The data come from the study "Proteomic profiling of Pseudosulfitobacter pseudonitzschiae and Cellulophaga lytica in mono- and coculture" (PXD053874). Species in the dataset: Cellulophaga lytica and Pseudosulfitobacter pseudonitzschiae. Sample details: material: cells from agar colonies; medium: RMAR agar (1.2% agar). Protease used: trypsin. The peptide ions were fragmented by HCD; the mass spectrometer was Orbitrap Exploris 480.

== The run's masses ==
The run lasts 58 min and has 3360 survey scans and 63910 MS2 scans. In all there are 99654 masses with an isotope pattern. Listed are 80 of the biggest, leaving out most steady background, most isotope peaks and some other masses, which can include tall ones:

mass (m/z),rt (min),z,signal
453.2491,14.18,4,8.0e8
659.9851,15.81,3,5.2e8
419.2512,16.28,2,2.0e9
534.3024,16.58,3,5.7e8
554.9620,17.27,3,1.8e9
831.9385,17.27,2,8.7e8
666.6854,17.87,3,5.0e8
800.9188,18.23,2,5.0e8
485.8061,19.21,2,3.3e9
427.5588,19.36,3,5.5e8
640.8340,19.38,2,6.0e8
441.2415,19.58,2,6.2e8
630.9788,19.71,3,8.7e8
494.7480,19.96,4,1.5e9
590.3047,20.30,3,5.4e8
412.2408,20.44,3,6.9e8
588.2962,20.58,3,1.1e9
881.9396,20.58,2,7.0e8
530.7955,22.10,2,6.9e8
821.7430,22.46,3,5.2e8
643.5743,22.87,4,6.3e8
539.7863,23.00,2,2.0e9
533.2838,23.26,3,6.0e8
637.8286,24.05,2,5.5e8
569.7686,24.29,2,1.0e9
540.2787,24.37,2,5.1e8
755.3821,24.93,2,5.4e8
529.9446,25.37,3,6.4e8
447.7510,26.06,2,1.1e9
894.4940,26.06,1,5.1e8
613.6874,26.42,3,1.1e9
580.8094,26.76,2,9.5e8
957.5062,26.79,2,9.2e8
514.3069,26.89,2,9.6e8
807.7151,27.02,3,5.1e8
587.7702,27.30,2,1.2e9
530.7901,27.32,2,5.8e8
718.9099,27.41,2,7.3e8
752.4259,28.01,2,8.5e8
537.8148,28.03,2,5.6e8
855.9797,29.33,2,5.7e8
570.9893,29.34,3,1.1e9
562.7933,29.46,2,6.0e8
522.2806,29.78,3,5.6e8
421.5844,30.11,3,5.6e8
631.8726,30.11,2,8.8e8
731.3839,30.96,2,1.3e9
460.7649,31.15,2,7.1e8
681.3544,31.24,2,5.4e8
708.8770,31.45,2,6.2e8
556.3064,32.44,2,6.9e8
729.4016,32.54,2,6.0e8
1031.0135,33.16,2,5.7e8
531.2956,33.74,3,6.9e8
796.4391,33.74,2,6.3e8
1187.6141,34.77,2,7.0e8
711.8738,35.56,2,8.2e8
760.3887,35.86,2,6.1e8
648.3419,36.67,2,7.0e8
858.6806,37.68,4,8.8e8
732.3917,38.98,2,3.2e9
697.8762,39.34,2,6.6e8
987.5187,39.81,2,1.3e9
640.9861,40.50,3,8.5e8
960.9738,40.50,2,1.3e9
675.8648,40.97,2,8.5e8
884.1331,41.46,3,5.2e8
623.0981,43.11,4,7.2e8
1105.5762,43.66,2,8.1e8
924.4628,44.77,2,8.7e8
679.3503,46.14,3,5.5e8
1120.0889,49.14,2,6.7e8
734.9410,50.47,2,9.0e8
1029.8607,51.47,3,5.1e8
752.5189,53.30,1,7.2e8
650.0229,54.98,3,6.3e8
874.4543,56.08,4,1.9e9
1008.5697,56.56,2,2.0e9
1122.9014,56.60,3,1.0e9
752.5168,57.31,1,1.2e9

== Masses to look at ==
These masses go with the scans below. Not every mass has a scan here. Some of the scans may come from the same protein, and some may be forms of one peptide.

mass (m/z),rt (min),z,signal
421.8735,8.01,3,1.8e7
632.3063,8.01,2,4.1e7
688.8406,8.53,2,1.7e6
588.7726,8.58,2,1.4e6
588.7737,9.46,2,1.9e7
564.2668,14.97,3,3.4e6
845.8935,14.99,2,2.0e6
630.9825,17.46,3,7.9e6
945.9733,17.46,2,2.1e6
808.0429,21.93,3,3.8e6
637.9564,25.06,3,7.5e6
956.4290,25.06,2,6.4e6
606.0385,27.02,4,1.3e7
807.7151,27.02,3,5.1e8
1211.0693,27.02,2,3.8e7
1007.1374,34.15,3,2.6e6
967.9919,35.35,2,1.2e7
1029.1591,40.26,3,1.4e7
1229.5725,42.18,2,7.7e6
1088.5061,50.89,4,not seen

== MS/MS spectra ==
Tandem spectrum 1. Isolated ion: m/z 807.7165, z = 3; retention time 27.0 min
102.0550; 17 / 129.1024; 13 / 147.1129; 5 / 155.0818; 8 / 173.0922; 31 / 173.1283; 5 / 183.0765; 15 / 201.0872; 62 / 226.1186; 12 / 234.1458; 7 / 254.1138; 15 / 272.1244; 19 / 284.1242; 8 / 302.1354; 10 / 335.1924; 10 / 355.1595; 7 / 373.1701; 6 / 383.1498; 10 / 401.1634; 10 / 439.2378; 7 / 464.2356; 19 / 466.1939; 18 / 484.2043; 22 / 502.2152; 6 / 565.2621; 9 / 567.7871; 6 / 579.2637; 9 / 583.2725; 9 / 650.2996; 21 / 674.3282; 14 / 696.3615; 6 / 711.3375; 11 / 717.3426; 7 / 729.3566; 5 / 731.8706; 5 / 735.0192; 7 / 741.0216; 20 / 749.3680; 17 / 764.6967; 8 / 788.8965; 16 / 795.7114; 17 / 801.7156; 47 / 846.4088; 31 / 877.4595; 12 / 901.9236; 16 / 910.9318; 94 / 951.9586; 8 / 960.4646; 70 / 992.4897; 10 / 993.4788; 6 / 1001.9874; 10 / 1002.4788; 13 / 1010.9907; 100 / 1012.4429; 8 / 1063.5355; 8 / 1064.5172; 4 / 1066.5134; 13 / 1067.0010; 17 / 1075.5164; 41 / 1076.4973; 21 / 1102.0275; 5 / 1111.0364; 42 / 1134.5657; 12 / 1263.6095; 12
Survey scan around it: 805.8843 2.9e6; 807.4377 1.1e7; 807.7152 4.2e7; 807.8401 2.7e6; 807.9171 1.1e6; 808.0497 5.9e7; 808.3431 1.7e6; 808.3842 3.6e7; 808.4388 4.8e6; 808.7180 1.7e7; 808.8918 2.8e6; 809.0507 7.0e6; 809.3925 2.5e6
Candidates:
* EAAETVEDNAKEAADKVADETSK (prob. 0.99)
Source protein: Lipoprotein (Celly_1069, F0REU3)
Peak labels:
- a1, 102.0550
- y1-H2O, 129.1024
- y1, 147.1129
- a2, 173.0922
- b2-H2O, 183.0765
- b2, 201.0872
- y2, 234.1458
- b3-H2O, 254.1138
- b3, 272.1244
- int. AET-H2O, 284.1242
- int. AET, 302.1354
- y3, 335.1924
- a4, 373.1701
- b4, 401.1634
- y8++, 439.2378
- y4, 464.2356
- b5-H2O, 484.2043
- b5, 502.2152
- y11++, 567.7871
- y5, 579.2637
- b6-H2O, 583.2725
- y6, 650.2996
- y13++, 696.3615
- y20+++, 717.3426
- y14++, 731.8706
- y21+++, 741.0216
- y7, 749.3680
- y22+++, 764.6967
- y15++, 788.8965
- prec-H2O+++, 801.7156
- y16++, 846.4088
- y8, 877.4595
- y17-H2O++, 901.9236
- y17++, 910.9318
- y18-NH3++, 951.9586
- y18++, 960.4646
- y9, 992.4897
- y19-H2O++, 1001.9874
- y19-NH3++, 1002.4788
- y19++, 1010.9907
- y10, 1063.5355
- y20-H2O++, 1066.5134
- y20-NH3++, 1067.0010
- y20++, 1075.5164
- y21-H2O++, 1102.0275
- y21++, 1111.0364
- y11, 1134.5657
- y12, 1263.6095

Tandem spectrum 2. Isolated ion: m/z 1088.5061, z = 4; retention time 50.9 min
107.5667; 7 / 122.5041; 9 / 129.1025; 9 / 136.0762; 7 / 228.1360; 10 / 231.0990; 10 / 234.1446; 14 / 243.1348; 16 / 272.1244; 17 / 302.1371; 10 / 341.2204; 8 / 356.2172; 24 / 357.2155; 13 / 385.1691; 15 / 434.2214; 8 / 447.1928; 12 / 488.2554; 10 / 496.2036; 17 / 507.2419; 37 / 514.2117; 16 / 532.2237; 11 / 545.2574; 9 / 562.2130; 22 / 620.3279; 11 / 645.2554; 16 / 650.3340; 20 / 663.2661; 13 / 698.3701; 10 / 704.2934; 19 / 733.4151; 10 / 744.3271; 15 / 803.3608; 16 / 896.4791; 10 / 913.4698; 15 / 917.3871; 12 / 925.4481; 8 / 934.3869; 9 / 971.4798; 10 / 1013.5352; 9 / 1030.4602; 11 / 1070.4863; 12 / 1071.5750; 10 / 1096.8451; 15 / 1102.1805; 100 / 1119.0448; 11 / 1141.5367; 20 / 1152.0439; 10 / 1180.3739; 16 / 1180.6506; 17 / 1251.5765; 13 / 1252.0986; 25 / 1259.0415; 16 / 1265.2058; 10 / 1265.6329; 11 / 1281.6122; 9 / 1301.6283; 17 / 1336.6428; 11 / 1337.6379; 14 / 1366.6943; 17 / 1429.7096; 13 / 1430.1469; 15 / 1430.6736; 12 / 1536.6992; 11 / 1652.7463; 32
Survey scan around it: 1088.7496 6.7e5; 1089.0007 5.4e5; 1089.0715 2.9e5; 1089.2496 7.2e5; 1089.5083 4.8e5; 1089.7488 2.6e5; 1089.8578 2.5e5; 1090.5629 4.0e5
Candidates:
* ETATEMVDGIPSFDDAAVAEYVKTYDEYVSEYKEAAESK (prob. 0.90)
Source protein: Lipoprotein (Celly_1069, F0REU3)
Peak labels:
- y1-H2O, 129.1025
- immonium Y, 136.0762
- b2, 231.0990
- y2, 234.1446
- int. VDG, 272.1244
- b3, 302.1371
- b4-H2O, 385.1691
- y4, 434.2214
- b5-H2O, 514.2117
- b5, 532.2237
- int. PSFDD, 562.2130
- b6-H2O, 645.2554
- b6, 663.2661
- b7-H2O, 744.3271
- y8, 925.4481
- b9, 934.3869
- y29+++, 1102.1805
- y10, 1141.5367
- y21++, 1251.5765
- y23++, 1336.6428
- y29++, 1652.7463
Apparently also in the isolation window: EIIVQDIENNLYLISTDGK, charge 2, m/z 1089.07; its peaks: b2 243.1348, b3 356.2172, y5 507.2419, y6 620.3279, b6 698.3701

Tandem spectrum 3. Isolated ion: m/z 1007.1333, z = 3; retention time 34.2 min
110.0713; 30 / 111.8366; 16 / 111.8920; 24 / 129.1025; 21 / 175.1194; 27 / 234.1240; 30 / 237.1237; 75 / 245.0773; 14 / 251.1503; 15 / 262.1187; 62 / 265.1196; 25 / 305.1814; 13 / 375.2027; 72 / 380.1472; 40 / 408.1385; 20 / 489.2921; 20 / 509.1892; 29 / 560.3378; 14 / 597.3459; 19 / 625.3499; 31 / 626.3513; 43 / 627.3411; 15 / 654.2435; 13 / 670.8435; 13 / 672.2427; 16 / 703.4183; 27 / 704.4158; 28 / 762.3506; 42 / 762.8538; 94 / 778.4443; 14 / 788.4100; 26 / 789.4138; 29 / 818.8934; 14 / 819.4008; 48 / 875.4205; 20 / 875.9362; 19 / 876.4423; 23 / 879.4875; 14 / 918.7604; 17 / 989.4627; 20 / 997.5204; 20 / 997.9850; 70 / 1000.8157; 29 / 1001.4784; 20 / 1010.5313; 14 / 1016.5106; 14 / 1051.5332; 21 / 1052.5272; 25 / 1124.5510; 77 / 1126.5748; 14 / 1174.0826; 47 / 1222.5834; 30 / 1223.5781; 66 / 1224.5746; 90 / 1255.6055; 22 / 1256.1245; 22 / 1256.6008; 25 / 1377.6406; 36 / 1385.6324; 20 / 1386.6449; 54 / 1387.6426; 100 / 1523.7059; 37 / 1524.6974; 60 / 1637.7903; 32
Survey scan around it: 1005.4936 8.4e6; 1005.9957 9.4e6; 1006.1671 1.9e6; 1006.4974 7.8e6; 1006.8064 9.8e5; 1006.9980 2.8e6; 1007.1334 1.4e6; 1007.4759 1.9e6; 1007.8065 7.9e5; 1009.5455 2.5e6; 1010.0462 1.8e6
Candidates:
* TYDEYVSEYKEAAESKDMTAFAALGTK picked at isotope +1 (prob. 0.90)
Source protein: Lipoprotein (Celly_1069, F0REU3)
Peak labels:
- y1-H2O, 129.1025
- a2, 237.1237
- b2, 265.1196
- y3, 305.1814
- b3, 380.1472
- int. YDE, 408.1385
- b4, 509.1892
- y6, 560.3378
- y12++, 627.3411
- b5-H2O, 654.2435
- y13++, 670.8435
- b5, 672.2427
- y8, 778.4443
- y9, 879.4875
- y25+++, 918.7604
- prec-H2O+++, 1000.8157
- y10, 1010.5313
- y19++, 1016.5106
- y21++, 1124.5510
- y22++, 1174.0826
- y23++, 1255.6055
- y25++, 1377.6406

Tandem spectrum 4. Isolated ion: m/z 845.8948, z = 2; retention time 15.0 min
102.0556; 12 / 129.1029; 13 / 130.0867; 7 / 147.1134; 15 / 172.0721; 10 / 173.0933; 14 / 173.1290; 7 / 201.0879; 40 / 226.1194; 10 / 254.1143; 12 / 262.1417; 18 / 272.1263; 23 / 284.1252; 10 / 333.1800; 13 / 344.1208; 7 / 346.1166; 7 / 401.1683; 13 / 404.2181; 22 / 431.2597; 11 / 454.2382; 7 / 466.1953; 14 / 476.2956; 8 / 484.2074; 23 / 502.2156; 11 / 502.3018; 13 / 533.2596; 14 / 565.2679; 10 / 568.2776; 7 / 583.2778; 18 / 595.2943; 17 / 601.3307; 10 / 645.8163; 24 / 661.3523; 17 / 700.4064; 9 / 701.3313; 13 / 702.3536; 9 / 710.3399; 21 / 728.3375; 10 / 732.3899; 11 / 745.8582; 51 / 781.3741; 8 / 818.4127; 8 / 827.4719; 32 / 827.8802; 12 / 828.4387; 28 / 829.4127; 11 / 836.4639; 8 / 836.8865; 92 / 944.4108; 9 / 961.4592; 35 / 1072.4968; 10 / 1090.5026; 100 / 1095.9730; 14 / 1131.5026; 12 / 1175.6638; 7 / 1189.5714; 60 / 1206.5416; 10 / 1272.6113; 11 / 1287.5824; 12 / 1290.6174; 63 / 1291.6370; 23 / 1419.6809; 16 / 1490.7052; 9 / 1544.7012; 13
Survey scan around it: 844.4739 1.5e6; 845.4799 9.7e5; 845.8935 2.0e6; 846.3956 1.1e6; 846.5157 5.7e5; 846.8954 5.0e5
Against scan 1, the neutral mass is about 730.35 Da lighter. Recurring here: scan 1's b2, b3, b4, b5 and y1. Moved by the same mass, divided by the ion's charge: that scan's y9 to 262.1417 (y2 here), y10 to 333.1800 (y3 here), y11 to 404.2181 (y4 here), y12 to 533.2596 (y5 here), y18++ to 595.2943 (y11++ here).
Candidates:
* EAAETVEDNAKEAADK (prob. 0.99)
Source protein: Lipoprotein (Celly_1069, F0REU3)
Peak labels:
- a1, 102.0556
- y1-H2O, 129.1029
- y1-NH3, 130.0867
- y1, 147.1134
- a2, 173.0933
- b2, 201.0879
- b3-H2O, 254.1143
- y2, 262.1417
- b3, 272.1263
- y3, 333.1800
- b4, 401.1683
- y4, 404.2181
- b5-H2O, 484.2074
- b5, 502.2156
- y5, 533.2596
- b6-H2O, 583.2778
- y11++, 595.2943
- y12++, 645.8163
- y6, 661.3523
- y13-H2O++, 701.3313
- y13++, 710.3399
- y7, 732.3899
- y14++, 745.8582
- y15++, 781.3741
- y8-H2O, 828.4387
- y8-NH3, 829.4127
- prec-H2O++, 836.8865
- y9, 961.4592
- y10-H2O, 1072.4968
- y10, 1090.5026
- y11, 1189.5714
- y12-H2O, 1272.6113
- b12, 1287.5824
- y12, 1290.6174
- y13, 1419.6809
- y14, 1490.7052
- b15, 1544.7012

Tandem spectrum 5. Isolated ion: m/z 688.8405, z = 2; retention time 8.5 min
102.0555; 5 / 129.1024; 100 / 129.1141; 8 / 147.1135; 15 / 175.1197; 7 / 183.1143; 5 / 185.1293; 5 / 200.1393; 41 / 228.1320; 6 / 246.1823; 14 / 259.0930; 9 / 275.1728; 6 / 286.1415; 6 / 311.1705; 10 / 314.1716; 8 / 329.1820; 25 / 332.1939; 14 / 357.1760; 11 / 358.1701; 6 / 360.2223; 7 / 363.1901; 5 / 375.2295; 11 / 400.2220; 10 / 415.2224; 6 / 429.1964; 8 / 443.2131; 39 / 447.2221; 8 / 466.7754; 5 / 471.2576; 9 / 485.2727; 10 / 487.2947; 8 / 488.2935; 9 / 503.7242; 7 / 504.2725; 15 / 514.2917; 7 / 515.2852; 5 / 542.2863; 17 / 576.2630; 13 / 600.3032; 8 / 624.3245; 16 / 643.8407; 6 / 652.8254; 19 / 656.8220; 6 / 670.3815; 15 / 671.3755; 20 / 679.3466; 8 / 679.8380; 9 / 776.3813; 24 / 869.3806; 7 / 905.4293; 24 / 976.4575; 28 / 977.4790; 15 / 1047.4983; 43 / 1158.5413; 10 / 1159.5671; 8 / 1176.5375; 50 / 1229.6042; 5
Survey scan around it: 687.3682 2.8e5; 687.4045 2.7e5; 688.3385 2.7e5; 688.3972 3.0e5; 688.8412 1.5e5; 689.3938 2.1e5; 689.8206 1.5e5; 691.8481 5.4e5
Candidates:
* AKEAAETVEDNAK picked at isotope +1 (prob. 0.99)
Source protein: Lipoprotein (Celly_1069, F0REU3)
Peak labels:
- immonium E, 102.0555
- y1-H2O, 129.1024
- y1, 147.1135
- b2-NH3, 183.1143
- b2, 200.1393
- b3-H2O, 311.1705
- b3, 329.1820
- y3, 332.1939
- b4, 400.2220
- y4, 447.2221
- b5, 471.2576
- y5, 576.2630
- b6, 600.3032
- y12++, 652.8254
- prec-H2O++, 679.3466
- prec-NH3++, 679.8380
- y7, 776.3813
- y8, 905.4293
- y9, 976.4575
- y10, 1047.4983
- b11, 1158.5413
- y11, 1176.5375

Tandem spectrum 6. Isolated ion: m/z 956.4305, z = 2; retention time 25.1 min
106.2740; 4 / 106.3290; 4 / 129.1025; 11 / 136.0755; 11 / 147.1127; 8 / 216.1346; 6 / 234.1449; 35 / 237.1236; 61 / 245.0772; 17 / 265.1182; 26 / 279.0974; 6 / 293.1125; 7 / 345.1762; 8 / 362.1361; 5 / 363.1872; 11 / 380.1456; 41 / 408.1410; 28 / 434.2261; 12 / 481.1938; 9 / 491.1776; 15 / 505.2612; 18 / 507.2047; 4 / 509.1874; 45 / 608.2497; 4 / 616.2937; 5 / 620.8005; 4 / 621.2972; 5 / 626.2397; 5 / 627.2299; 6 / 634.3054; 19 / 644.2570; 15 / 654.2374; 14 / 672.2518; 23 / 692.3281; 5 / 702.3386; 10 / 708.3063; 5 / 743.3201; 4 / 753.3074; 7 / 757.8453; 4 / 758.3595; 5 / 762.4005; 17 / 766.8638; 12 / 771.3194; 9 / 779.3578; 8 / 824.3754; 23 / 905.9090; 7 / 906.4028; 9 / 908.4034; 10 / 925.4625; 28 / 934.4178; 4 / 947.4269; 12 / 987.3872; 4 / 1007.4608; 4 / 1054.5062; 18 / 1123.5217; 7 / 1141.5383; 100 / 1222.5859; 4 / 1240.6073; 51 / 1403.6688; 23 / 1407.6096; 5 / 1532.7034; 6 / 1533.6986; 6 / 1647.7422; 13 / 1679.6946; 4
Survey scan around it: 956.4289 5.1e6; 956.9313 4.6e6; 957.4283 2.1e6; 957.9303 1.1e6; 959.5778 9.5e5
Relative to scan 2, the neutral mass is about 2439.15 Da lighter. Recurring here: that scan's y2, y4, y8 and y10.
Candidates:
* TYDEYVSEYKEAAESK (prob. 0.99)
Source protein: Lipoprotein (Celly_1069, F0REU3)
Peak labels:
- y1-H2O, 129.1025
- immonium Y, 136.0755
- y1, 147.1127
- y2-H2O, 216.1346
- y2, 234.1449
- a2, 237.1236
- int. DE, 245.0772
- b2, 265.1182
- int. YD, 279.0974
- int. EY, 293.1125
- y3-H2O, 345.1762
- b3-H2O, 362.1361
- y3, 363.1872
- b3, 380.1456
- int. YDE, 408.1410
- y4, 434.2261
- a4, 481.1938
- b4-H2O, 491.1776
- y5, 505.2612
- b4, 509.1874
- y6-H2O, 616.2937
- y11++, 620.8005
- y11++ iso1, 621.2972
- y6, 634.3054
- a5, 644.2570
- b5-H2O, 654.2374
- b5, 672.2518
- y12++, 702.3386
- a6, 743.3201
- b6-H2O, 753.3074
- y7, 762.4005
- y13++, 766.8638
- b6, 771.3194
- y14++, 824.3754
- y15++, 905.9090
- y15++ iso1, 906.4028
- y8, 925.4625
- prec-H2O++, 947.4269
- b8, 987.3872
- y9, 1054.5062
- y10-H2O, 1123.5217
- y10, 1141.5383
- y11-H2O, 1222.5859
- y11, 1240.6073
- y12, 1403.6688
- y13, 1532.7034
- y13 iso1, 1533.6986
- y14, 1647.7422

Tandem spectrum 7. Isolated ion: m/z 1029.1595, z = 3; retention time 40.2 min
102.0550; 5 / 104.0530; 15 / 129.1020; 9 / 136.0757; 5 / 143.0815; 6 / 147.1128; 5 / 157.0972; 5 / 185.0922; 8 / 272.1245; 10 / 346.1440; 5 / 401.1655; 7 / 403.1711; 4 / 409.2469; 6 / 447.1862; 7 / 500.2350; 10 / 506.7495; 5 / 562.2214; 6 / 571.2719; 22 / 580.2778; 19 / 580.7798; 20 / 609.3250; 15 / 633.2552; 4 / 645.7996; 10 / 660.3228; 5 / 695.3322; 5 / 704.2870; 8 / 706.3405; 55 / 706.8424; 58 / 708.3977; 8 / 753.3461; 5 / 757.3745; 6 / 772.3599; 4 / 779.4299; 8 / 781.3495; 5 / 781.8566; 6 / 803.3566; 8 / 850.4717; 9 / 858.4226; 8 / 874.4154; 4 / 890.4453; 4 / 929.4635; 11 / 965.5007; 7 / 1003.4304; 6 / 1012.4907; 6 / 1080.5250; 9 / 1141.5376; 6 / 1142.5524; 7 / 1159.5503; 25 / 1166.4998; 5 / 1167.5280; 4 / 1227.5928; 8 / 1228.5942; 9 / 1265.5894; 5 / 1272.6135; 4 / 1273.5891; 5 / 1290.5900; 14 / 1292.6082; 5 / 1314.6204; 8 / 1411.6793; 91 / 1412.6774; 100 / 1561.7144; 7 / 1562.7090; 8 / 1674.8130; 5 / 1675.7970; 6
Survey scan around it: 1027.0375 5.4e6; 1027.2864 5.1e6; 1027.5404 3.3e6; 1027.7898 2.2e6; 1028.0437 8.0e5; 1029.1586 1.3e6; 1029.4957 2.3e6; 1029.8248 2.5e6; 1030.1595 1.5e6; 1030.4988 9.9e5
Candidates:
* AAEEVKETATEMVDGIPSFDDAAVAEYVK (prob. 0.99)
Source protein: Lipoprotein (Celly_1069, F0REU3)
Peak labels:
- immonium E, 102.0550
- immonium M, 104.0530
- y1-H2O, 129.1020
- immonium Y, 136.0757
- b2, 143.0815
- y1, 147.1128
- int. PS-CO, 157.0972
- int. PS, 185.0922
- b3, 272.1245
- int. MVD, 346.1440
- b4, 401.1655
- y3, 409.2469
- int. PSFD, 447.1862
- b5, 500.2350
- b10-H2O++, 506.7495
- b11-H2O++, 571.2719
- b11++, 580.2778
- b11++ iso1, 580.7798
- y5, 609.3250
- int. PSFDDA, 633.2552
- b12++, 645.7996
- b13++, 695.3322
- y13++, 706.3405
- y13++ iso1, 706.8424
- y6, 708.3977
- b7, 757.3745
- b15-H2O++, 772.3599
- y7, 779.4299
- b15++, 781.3495
- b15++ iso1, 781.8566
- y8, 850.4717
- b8, 858.4226
- b9, 929.4635
- y9, 965.5007
- b10-H2O, 1012.4907
- y10, 1080.5250
- b11-H2O, 1141.5376
- b11, 1159.5503
- y11, 1227.5928
- y11 iso1, 1228.5942
- b25-H2O++, 1265.5894
- b12, 1290.5900
- y12, 1314.6204
- y13, 1411.6793
- y13 iso1, 1412.6774
- b15, 1561.7144
- b15 iso1, 1562.7090
- b16, 1674.8130

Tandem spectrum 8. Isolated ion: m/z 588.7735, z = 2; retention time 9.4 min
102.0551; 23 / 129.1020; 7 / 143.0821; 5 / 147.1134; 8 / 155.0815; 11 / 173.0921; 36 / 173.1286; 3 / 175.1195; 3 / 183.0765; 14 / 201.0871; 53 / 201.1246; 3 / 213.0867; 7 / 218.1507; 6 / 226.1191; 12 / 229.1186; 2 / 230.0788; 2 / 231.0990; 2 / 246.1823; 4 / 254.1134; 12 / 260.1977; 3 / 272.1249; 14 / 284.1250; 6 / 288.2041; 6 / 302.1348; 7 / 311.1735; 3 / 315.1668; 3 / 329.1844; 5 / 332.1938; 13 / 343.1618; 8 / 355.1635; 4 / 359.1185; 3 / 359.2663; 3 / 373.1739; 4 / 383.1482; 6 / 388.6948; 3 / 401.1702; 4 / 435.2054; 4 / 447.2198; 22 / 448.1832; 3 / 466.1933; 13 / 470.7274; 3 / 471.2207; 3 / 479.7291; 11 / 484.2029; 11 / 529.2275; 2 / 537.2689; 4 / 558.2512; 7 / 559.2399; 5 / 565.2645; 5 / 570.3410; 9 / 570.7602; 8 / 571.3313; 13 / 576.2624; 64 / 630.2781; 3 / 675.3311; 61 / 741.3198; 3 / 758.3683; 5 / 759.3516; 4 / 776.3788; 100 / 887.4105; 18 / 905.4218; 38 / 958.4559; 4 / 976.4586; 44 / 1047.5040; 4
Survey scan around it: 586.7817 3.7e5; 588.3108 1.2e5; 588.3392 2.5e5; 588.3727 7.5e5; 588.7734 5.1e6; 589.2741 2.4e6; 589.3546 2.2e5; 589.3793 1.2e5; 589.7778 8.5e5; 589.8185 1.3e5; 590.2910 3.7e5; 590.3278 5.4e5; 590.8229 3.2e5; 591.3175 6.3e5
Relative to scan 4, this peptide measures about 514.24 Da lighter. Shared peaks include that scan's b2, b3, b4 and y1. Shifted by that mass: scan 4's y7 to 218.1507 (y2 here), y9 to 447.2198 (y4 here), y10 to 576.2624 (y5 here), y11 to 675.3311 (y6 here), y12 to 776.3788 (y7 here).
Candidates:
* EAAETVEDNAK (prob. 0.99)
Source protein: Lipoprotein (Celly_1069, F0REU3)
Peak labels:
- a1, 102.0551
- y1-H2O, 129.1020
- int. AA, 143.0821
- y1, 147.1134
- a2, 173.0921
- b2-H2O, 183.0765
- b2, 201.0871
- y2-NH3, 201.1246
- int. ET-H2O, 213.0867
- y2, 218.1507
- int. VE, 229.1186
- int. DN, 230.0788
- int. ET, 231.0990
- b3-H2O, 254.1134
- b3, 272.1249
- int. AET-H2O, 284.1250
- int. AET, 302.1348
- y3-NH3, 315.1668
- y3, 332.1938
- int. EDN, 359.1185
- a4, 373.1739
- y7++, 388.6948
- b4, 401.1702
- y4, 447.2198
- y9-H2O++, 479.7291
- b5-H2O, 484.2029
- y5-H2O, 558.2512
- y5-NH3, 559.2399
- y5, 576.2624
- y6, 675.3311
- y7-H2O, 758.3683
- y7-NH3, 759.3516
- y7, 776.3788
- y8-H2O, 887.4105
- y8, 905.4218
- y9-H2O, 958.4559
- y9, 976.4586
- y10, 1047.5040

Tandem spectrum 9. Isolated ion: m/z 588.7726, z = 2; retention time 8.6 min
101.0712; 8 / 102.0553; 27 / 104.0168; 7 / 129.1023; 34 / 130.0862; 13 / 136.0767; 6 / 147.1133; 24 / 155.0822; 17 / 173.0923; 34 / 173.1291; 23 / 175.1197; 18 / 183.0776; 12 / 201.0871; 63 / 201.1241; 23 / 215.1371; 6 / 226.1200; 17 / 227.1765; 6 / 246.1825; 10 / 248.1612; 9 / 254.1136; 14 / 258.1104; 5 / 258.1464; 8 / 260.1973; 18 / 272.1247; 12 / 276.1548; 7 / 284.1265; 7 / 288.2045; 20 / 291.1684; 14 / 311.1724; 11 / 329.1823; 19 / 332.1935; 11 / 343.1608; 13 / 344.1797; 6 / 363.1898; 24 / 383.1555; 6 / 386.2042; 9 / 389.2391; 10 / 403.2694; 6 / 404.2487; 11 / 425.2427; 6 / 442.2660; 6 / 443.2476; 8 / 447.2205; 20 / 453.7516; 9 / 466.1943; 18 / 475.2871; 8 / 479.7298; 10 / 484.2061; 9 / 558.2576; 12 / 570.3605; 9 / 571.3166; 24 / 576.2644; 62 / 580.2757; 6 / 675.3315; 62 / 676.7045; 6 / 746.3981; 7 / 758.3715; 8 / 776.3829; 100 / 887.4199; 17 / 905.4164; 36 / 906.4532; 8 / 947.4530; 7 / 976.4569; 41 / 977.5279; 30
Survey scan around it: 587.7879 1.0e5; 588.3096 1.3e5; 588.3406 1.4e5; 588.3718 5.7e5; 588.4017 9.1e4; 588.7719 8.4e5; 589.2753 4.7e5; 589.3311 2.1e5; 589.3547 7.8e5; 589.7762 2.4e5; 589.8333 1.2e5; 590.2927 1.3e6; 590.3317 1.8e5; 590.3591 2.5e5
Same precursor as scan 8. Shared peaks include scan 8's y1, y3, y4, y5, y6, y7, y8 and y9.
Candidates:
* EAAETVEDNAK (prob. 0.99)
Source protein: Lipoprotein (Celly_1069, F0REU3)
Peak labels:
- a1, 102.0553
- y1-H2O, 129.1023
- y1-NH3, 130.0862
- y1, 147.1133
- a2, 173.0923
- b2-H2O, 183.0776
- b2, 201.0871
- y2-NH3, 201.1241
- b3-H2O, 254.1136
- b3, 272.1247
- y3, 332.1935
- b4-H2O, 383.1555
- y4, 447.2205
- y9-H2O++, 479.7298
- b5-H2O, 484.2061
- y5-H2O, 558.2576
- y5, 576.2644
- y6, 675.3315
- y7-H2O, 758.3715
- y7, 776.3829
- y8-H2O, 887.4199
- y8, 905.4164
- y9, 976.4569

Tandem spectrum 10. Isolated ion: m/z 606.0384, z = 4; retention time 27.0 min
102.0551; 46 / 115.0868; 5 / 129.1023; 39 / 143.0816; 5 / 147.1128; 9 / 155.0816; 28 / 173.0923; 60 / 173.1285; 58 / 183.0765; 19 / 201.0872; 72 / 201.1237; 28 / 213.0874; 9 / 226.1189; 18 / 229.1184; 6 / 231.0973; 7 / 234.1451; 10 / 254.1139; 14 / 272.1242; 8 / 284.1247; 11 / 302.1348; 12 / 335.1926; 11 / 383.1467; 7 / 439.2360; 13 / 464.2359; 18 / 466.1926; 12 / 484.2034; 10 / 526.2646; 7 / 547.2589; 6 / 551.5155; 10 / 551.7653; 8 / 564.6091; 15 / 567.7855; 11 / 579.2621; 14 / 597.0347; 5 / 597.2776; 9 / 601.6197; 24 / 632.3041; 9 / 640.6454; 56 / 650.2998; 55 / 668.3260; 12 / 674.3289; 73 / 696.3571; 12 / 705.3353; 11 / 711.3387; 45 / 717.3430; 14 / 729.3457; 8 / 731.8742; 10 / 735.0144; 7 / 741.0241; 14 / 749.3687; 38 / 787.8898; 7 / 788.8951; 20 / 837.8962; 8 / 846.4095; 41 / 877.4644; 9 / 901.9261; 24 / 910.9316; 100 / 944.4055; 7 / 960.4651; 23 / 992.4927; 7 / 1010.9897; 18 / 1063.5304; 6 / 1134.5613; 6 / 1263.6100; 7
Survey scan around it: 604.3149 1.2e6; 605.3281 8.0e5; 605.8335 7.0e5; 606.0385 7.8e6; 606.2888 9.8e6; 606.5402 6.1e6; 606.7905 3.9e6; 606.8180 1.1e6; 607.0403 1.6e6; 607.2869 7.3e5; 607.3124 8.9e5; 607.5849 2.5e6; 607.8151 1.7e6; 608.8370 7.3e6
Same neutral mass as scan 1, in a different charge state and at about the same time. The peaks in common include scan 1's y14++, y15++, y16++, y17++, y18++, y19++, y20+++ and y21+++.
Candidates:
* EAAETVEDNAKEAADKVADETSK (prob. 0.99)
Source protein: Lipoprotein (Celly_1069, F0REU3)
Peak labels:
- a1, 102.0551
- int. AA-CO, 115.0868
- y1-H2O, 129.1023
- int. AA, 143.0816
- y1, 147.1128
- a2, 173.0923
- int. TV-CO, 173.1285
- b2-H2O, 183.0765
- b2, 201.0872
- int. TV, 201.1237
- int. ET-H2O, 213.0874
- int. VE, 229.1184
- int. ET, 231.0973
- y2, 234.1451
- b3-H2O, 254.1139
- b3, 272.1242
- int. AET-H2O, 284.1247
- int. AET, 302.1348
- y3, 335.1926
- y8++, 439.2360
- y4, 464.2359
- b5-H2O, 484.2034
- y15+++, 526.2646
- y16+++, 564.6091
- y11++, 567.7855
- y5, 579.2621
- y12++, 632.3041
- y18+++, 640.6454
- y6, 650.2998
- y19+++, 674.3289
- y13++, 696.3571
- y20+++, 717.3430
- y14++, 731.8742
- y21+++, 741.0241
- y7, 749.3687
- y15++, 788.8951
- y16-NH3++, 837.8962
- y16++, 846.4095
- y8, 877.4644
- y17-H2O++, 901.9261
- y17++, 910.9316
- y18++, 960.4651
- y9, 992.4927
- y19++, 1010.9897
- y10, 1063.5304
- y11, 1134.5613
- y12, 1263.6100

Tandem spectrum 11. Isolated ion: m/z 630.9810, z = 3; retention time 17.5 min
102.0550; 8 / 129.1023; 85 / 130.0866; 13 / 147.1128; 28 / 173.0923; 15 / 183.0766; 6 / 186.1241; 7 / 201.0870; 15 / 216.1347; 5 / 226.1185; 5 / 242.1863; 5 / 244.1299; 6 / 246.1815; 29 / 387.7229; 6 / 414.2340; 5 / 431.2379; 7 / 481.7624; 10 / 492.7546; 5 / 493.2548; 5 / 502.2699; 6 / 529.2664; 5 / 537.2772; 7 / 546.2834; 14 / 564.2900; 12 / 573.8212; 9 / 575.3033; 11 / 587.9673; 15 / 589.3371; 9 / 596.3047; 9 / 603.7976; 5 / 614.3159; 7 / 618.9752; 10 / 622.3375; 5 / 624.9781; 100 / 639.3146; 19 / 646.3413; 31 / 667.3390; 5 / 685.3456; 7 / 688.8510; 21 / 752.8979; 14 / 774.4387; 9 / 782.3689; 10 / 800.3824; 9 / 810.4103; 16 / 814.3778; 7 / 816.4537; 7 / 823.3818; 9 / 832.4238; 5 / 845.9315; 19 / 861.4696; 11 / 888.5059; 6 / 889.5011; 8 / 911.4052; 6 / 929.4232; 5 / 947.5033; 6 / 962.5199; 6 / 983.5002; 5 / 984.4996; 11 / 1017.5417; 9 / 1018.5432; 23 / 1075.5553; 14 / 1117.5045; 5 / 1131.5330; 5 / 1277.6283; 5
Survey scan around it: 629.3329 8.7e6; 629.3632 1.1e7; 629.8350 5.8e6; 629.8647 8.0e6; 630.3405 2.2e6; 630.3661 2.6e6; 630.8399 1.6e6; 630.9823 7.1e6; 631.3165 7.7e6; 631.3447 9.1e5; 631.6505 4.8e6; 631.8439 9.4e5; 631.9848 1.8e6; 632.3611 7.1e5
Candidates:
* EAADKVADETSKAAEEVK (prob. 0.99)
Source protein: Lipoprotein (Celly_1069, F0REU3)
Peak labels:
- a1, 102.0550
- y1-H2O, 129.1023
- y1-NH3, 130.0866
- y1, 147.1128
- a2, 173.0923
- b2-H2O, 183.0766
- b2, 201.0870
- int. SK, 216.1347
- a3, 244.1299
- y2, 246.1815
- y7++, 387.7229
- int. ADKV, 414.2340
- y8++, 431.2379
- y9++, 481.7624
- y10-H2O++, 537.2772
- y10++, 546.2834
- y16+++, 564.2900
- y5, 575.3033
- y17+++, 587.9673
- b6-H2O, 596.3047
- y11++, 603.7976
- b6, 614.3159
- prec-H2O+++, 624.9781
- y12++, 639.3146
- y6, 646.3413
- b7-H2O, 667.3390
- y13++, 688.8510
- y14++, 752.8979
- y7, 774.4387
- b8-H2O, 782.3689
- b8, 800.3824
- y15++, 810.4103
- b16-H2O++, 814.3778
- b16++, 823.3818
- y16++, 845.9315
- y8, 861.4696
- b9-H2O, 911.4052
- b9, 929.4232
- y9, 962.5199
- b11, 1117.5045
- y12, 1277.6283

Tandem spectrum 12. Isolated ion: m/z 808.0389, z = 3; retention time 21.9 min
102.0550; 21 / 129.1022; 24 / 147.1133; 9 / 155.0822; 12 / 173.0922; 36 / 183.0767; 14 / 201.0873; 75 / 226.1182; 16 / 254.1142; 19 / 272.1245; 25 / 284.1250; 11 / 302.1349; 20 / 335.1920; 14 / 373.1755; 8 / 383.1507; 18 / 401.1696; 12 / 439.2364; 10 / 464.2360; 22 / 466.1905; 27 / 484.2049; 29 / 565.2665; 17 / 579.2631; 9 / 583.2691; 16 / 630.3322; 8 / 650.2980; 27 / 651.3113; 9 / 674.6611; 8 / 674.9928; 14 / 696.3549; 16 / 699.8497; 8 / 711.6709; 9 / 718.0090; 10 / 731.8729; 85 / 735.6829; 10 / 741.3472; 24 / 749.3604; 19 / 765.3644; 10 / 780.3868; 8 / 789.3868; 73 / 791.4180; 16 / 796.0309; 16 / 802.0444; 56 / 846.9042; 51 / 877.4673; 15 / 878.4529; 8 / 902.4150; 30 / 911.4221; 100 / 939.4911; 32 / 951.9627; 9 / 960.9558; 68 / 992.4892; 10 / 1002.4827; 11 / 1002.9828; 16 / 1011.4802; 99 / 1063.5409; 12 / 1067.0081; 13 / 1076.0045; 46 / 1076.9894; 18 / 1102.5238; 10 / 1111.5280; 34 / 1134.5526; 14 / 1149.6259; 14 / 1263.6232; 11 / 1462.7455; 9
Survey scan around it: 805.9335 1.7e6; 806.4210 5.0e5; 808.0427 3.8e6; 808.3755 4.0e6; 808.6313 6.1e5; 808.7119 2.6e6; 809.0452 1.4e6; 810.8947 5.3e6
Relative to scan 1, the neutral mass is about 0.97 Da heavier. Shared peaks include that scan's y8, y8++, y9, y10, y11, y12, y13++ and y14++. Moved by the same mass, divided by the ion's charge: that scan's y15++ to 789.3868, y16++ to 846.9042, y17++ to 911.4221, y18++ to 960.9558, y19++ to 1011.4802.
Candidates:
* EAAETVEDN[Deamidated]AKEAADKVADETSK (prob. 0.90)
Source protein: Lipoprotein (Celly_1069, F0REU3)
Peak labels:
- a1, 102.0550
- y1-H2O, 129.1022
- y1, 147.1133
- a2, 173.0922
- b2-H2O, 183.0767
- b2, 201.0873
- b3-H2O, 254.1142
- b3, 272.1245
- int. AET-H2O, 284.1250
- int. AET, 302.1349
- y3, 335.1920
- a4, 373.1755
- b4, 401.1696
- y8++, 439.2364
- y4, 464.2360
- b5-H2O, 484.2049
- y5, 579.2631
- b6-H2O, 583.2691
- y6, 650.2980
- y13++, 696.3549
- y14++, 731.8729
- y21+++, 741.3472
- y7, 749.3604
- y15-H2O++, 780.3868
- y15++, 789.3868
- prec-H2O+++, 802.0444
- y16++, 846.9042
- y8, 877.4673
- y17-H2O++, 902.4150
- y17++, 911.4221
- y18-H2O++, 951.9627
- y18++, 960.9558
- y9, 992.4892
- y19-H2O++, 1002.4827
- y19-H2O++ iso1, 1002.9828
- y19++, 1011.4802
- y10, 1063.5409
- y20-H2O++, 1067.0081
- y20++, 1076.0045
- y21-H2O++, 1102.5238
- y21++, 1111.5280
- y11, 1134.5526
- y12, 1263.6232
- y14, 1462.7455

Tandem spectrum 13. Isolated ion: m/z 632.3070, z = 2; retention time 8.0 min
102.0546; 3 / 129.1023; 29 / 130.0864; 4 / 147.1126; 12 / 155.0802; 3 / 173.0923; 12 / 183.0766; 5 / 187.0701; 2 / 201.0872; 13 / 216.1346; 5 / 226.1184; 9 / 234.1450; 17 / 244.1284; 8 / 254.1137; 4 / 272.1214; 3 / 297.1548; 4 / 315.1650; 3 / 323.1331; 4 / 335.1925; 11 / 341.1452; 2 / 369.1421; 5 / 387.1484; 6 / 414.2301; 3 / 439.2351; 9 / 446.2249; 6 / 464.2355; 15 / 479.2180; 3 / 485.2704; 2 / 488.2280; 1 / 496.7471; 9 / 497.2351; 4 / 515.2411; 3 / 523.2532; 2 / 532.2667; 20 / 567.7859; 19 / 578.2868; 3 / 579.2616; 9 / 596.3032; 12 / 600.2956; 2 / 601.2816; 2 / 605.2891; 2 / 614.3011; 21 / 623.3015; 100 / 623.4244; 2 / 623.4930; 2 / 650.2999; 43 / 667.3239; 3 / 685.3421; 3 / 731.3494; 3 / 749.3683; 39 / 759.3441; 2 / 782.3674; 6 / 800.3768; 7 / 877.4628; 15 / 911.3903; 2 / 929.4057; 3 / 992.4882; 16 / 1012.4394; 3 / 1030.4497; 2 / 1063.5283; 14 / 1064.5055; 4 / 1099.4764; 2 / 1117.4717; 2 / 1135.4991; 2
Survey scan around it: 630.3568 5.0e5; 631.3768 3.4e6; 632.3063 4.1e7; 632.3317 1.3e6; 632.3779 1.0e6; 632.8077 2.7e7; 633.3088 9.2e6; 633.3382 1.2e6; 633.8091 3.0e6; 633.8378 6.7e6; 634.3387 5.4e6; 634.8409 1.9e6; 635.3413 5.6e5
Relative to scan 11, the neutral mass is about 627.32 Da lighter. Shared peaks include that scan's b2, b8 and y1. Shifted by that mass, divided by the ion's charge: that scan's y8 to 234.1450 (y2 here), y9 to 335.1925 (y3 here), y12 to 650.2999 (y6 here), y14++ to 439.2351 (y8++ here), y15++ to 496.7471 (y9++ here).
Candidates:
* EAADKVADETSK (prob. 0.99)
Source protein: Lipoprotein (Celly_1069, F0REU3)
Peak labels:
- a1, 102.0546
- y1-H2O, 129.1023
- y1-NH3, 130.0864
- y1, 147.1126
- a2, 173.0923
- b2-H2O, 183.0766
- int. AD, 187.0701
- b2, 201.0872
- y2-H2O, 216.1346
- y2, 234.1450
- a3, 244.1284
- b3-H2O, 254.1137
- b3, 272.1214
- int. ADK, 315.1650
- y3, 335.1925
- b4-H2O, 369.1421
- b4, 387.1484
- y8++, 439.2351
- y4-H2O, 446.2249
- y4, 464.2355
- y9++, 496.7471
- b5-H2O, 497.2351
- b5, 515.2411
- y10++, 532.2667
- y11++, 567.7859
- y5, 579.2616
- b6-H2O, 596.3032
- prec-H2O++, 623.3015
- y6, 650.2999
- y7-H2O, 731.3494
- y7, 749.3683
- b8-H2O, 782.3674
- b8, 800.3768
- y8, 877.4628
- y9, 992.4882
- y10, 1063.5283

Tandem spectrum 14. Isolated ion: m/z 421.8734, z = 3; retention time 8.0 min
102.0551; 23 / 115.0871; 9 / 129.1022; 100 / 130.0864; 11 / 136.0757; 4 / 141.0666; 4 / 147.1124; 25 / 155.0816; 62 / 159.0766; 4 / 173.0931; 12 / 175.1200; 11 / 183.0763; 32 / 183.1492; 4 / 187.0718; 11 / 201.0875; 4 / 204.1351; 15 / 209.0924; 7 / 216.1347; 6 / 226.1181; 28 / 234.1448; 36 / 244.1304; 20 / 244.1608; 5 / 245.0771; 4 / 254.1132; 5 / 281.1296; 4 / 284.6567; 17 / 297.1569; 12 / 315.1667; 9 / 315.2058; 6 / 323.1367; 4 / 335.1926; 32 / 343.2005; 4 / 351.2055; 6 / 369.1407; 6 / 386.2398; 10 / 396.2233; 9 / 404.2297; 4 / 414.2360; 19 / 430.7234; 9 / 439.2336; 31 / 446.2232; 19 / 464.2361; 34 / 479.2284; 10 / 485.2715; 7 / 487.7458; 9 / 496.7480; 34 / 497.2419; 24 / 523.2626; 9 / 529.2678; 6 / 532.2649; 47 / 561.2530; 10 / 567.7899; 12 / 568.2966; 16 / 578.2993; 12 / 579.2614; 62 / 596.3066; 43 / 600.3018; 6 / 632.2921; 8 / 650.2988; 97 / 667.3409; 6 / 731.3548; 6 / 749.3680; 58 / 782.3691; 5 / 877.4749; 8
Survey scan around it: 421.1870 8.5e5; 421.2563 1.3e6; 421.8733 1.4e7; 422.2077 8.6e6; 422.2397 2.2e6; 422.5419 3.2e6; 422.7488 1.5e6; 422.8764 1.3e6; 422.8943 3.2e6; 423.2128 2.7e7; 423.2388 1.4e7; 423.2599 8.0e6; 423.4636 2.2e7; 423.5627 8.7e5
Same neutral mass as scan 13, in a different charge state and at about the same time. Recurring here: scan 13's y5, y6, y7, y8, y8++, y9++, y10++ and y11++.
Candidates:
* EAADKVADETSK (prob. 0.99)
Source protein: Lipoprotein (Celly_1069, F0REU3)
Peak labels:
- a1, 102.0551
- y1-H2O, 129.1022
- y1-NH3, 130.0864
- y1, 147.1124
- int. AD-CO, 159.0766
- a2, 173.0931
- b2-H2O, 183.0763
- int. AD, 187.0718
- b2, 201.0875
- y2-H2O, 216.1347
- y2, 234.1448
- a3, 244.1304
- int. DE, 245.0771
- b3-H2O, 254.1132
- y5-H2O++, 281.1296
- int. ADK, 315.1667
- y3, 335.1926
- int. DKV, 343.2005
- b4-H2O, 369.1407
- int. ADKV, 414.2360
- y8-NH3++, 430.7234
- y8++, 439.2336
- y4-H2O, 446.2232
- y4, 464.2361
- y9-H2O++, 487.7458
- y9++, 496.7480
- b5-H2O, 497.2419
- y10-H2O++, 523.2626
- y10++, 532.2649
- y5-H2O, 561.2530
- y11++, 567.7899
- y11++ iso1, 568.2966
- y5, 579.2614
- b6-H2O, 596.3066
- y6-H2O, 632.2921
- y6, 650.2988
- b7-H2O, 667.3409
- y7-H2O, 731.3548
- y7, 749.3680
- b8-H2O, 782.3691
- y8, 877.4749

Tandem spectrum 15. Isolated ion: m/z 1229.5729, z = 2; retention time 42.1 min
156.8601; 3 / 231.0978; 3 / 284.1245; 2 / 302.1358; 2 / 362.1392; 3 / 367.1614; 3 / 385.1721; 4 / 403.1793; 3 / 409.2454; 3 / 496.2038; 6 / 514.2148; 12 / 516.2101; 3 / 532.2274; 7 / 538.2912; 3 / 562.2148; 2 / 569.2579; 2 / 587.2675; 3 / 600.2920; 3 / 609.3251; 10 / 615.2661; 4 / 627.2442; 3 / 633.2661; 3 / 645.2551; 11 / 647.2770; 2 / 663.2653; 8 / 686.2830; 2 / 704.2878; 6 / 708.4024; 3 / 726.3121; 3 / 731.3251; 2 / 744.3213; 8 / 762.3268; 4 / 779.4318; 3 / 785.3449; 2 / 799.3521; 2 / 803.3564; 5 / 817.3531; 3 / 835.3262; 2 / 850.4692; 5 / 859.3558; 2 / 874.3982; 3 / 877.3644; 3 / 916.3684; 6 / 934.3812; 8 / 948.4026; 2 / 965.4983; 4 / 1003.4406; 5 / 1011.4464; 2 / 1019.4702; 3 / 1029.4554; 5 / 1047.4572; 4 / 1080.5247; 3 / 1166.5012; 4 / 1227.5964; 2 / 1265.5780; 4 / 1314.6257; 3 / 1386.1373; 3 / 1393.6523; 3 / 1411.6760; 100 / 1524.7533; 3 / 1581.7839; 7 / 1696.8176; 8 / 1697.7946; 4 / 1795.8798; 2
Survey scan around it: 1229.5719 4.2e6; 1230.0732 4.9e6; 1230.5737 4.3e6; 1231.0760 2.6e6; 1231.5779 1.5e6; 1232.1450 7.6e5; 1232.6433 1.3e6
Compared with scan 7, this peptide measures about 627.33 Da lighter. The peaks in common include scan 7's y6, y7, y8, y9, y10, y11, y12 and y13. Moved by the same mass: that scan's b8 to 231.0978 (b2 here), b9 to 302.1358 (b3 here), b11 to 532.2274 (b5 here), b12 to 663.2653 (b6 here), b15 to 934.3812 (b9 here).
Candidates:
* ETATEMVDGIPSFDDAAVAEYVK (prob. 0.99)
Source protein: Lipoprotein (Celly_1069, F0REU3)
Peak labels:
- b2, 231.0978
- b3-H2O, 284.1245
- b3, 302.1358
- int. TEM, 362.1392
- b4-H2O, 385.1721
- b4, 403.1793
- y3, 409.2454
- b5-H2O, 514.2148
- b5, 532.2274
- y4, 538.2912
- int. PSFDD, 562.2148
- y5, 609.3251
- b6-H2O, 645.2551
- b6, 663.2653
- y6, 708.4024
- b7-H2O, 744.3213
- b7, 762.3268
- y7, 779.4318
- y8, 850.4692
- b8-H2O, 859.3558
- b8, 877.3644
- b9-H2O, 916.3684
- b9, 934.3812
- y9, 965.4983
- y19-H2O++, 1019.4702
- b10-H2O, 1029.4554
- b10, 1047.4572
- y10, 1080.5247
- y11, 1227.5964
- y12, 1314.6257
- y13-H2O, 1393.6523
- y13, 1411.6760
- y14, 1524.7533
- y15, 1581.7839
- y16, 1696.8176
- y17, 1795.8798

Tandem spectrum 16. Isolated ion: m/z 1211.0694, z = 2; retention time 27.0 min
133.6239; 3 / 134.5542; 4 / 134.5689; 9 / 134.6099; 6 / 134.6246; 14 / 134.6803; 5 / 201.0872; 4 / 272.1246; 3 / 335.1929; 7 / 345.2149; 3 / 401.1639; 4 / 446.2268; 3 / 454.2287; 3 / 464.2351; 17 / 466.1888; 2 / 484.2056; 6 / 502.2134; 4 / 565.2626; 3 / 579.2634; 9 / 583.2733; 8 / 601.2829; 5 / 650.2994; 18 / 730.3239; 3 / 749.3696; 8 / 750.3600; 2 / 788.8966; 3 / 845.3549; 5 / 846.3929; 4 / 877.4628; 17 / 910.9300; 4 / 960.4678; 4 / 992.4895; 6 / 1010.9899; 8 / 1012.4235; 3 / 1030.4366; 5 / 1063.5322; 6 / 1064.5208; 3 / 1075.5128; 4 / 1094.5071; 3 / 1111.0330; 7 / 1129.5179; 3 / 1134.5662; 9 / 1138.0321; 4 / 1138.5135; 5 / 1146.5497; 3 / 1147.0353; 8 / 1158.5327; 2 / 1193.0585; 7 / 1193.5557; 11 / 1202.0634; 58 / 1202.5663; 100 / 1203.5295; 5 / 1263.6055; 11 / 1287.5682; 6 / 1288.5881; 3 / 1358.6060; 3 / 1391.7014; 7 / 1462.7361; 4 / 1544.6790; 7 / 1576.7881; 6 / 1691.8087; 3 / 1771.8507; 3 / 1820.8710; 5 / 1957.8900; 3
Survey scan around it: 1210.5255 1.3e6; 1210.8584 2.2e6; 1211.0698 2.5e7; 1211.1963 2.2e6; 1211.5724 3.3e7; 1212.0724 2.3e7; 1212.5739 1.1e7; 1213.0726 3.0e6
The same neutral mass as scan 10, in a different charge state and at about the same time. The peaks in common include that scan's y9, y10, y11, y12, y15++, y17++, y18++ and y19++.
Candidates:
* EAAETVEDNAKEAADKVADETSK (prob. 0.99)
Source protein: Lipoprotein (Celly_1069, F0REU3)
Peak labels:
- b2, 201.0872
- b3, 272.1246
- y3, 335.1929
- b4, 401.1639
- y4-H2O, 446.2268
- y4, 464.2351
- b5-H2O, 484.2056
- b5, 502.2134
- y5, 579.2634
- b6-H2O, 583.2733
- b6, 601.2829
- y6, 650.2994
- b7, 730.3239
- y7, 749.3696
- y15++, 788.8966
- b8, 845.3549
- y8, 877.4628
- y17++, 910.9300
- y18++, 960.4678
- y9, 992.4895
- y19++, 1010.9899
- b10-H2O, 1012.4235
- b10, 1030.4366
- y10, 1063.5322
- y20++, 1075.5128
- b21++, 1094.5071
- y21++, 1111.0330
- b22-NH3++, 1129.5179
- y11, 1134.5662
- b22++, 1138.0321
- y22++, 1146.5497
- b11, 1158.5327
- prec-H2O++, 1202.0634
- prec-NH3++, 1202.5663
- y12, 1263.6055
- b12, 1287.5682
- b13, 1358.6060
- y13, 1391.7014
- y14, 1462.7361
- b15, 1544.6790
- y15, 1576.7881
- y16, 1691.8087
- b17, 1771.8507
- y17, 1820.8710
- b19, 1957.8900

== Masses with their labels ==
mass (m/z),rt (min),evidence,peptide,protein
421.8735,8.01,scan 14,EAADKVADETSK,Lipoprotein (F0REU3)
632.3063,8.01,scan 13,EAADKVADETSK,Lipoprotein (F0REU3)
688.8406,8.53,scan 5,AKEAAETVEDNAK picked at isotope +1,Lipoprotein (F0REU3)
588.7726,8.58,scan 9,EAAETVEDNAK,Lipoprotein (F0REU3)
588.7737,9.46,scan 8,EAAETVEDNAK,Lipoprotein (F0REU3)
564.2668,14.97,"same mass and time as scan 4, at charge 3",EAAETVEDNAKEAADK,Lipoprotein (F0REU3)
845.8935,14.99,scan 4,EAAETVEDNAKEAADK,Lipoprotein (F0REU3)
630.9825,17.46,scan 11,EAADKVADETSKAAEEVK,Lipoprotein (F0REU3)
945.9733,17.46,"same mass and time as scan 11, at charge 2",EAADKVADETSKAAEEVK,Lipoprotein (F0REU3)
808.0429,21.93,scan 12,EAAETVEDN[Deamidated]AKEAADKVADETSK,Lipoprotein (F0REU3)
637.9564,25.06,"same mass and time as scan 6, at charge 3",TYDEYVSEYKEAAESK,Lipoprotein (F0REU3)
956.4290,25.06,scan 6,TYDEYVSEYKEAAESK,Lipoprotein (F0REU3)
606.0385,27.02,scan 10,EAAETVEDNAKEAADKVADETSK,Lipoprotein (F0REU3)
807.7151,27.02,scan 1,EAAETVEDNAKEAADKVADETSK,Lipoprotein (F0REU3)
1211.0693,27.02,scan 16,EAAETVEDNAKEAADKVADETSK,Lipoprotein (F0REU3)
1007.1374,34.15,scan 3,TYDEYVSEYKEAAESKDMTAFAALGTK picked at isotope +1,Lipoprotein (F0REU3)
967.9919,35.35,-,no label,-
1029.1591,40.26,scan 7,AAEEVKETATEMVDGIPSFDDAAVAEYVK,Lipoprotein (F0REU3)
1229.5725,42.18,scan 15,ETATEMVDGIPSFDDAAVAEYVK,Lipoprotein (F0REU3)
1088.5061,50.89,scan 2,ETATEMVDGIPSFDDAAVAEYVKTYDEYVSEYKEAAESK,Lipoprotein (F0REU3)

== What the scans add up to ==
- Scans 1, 2, 3, 4, 5, 6, 7, 8, 9, 10, 11, 12, 13, 14, 15 and 16: 11 peptides of Lipoprotein (Celly_1069, F0REU3). These scans cover residues 28-108 of its 151 residues.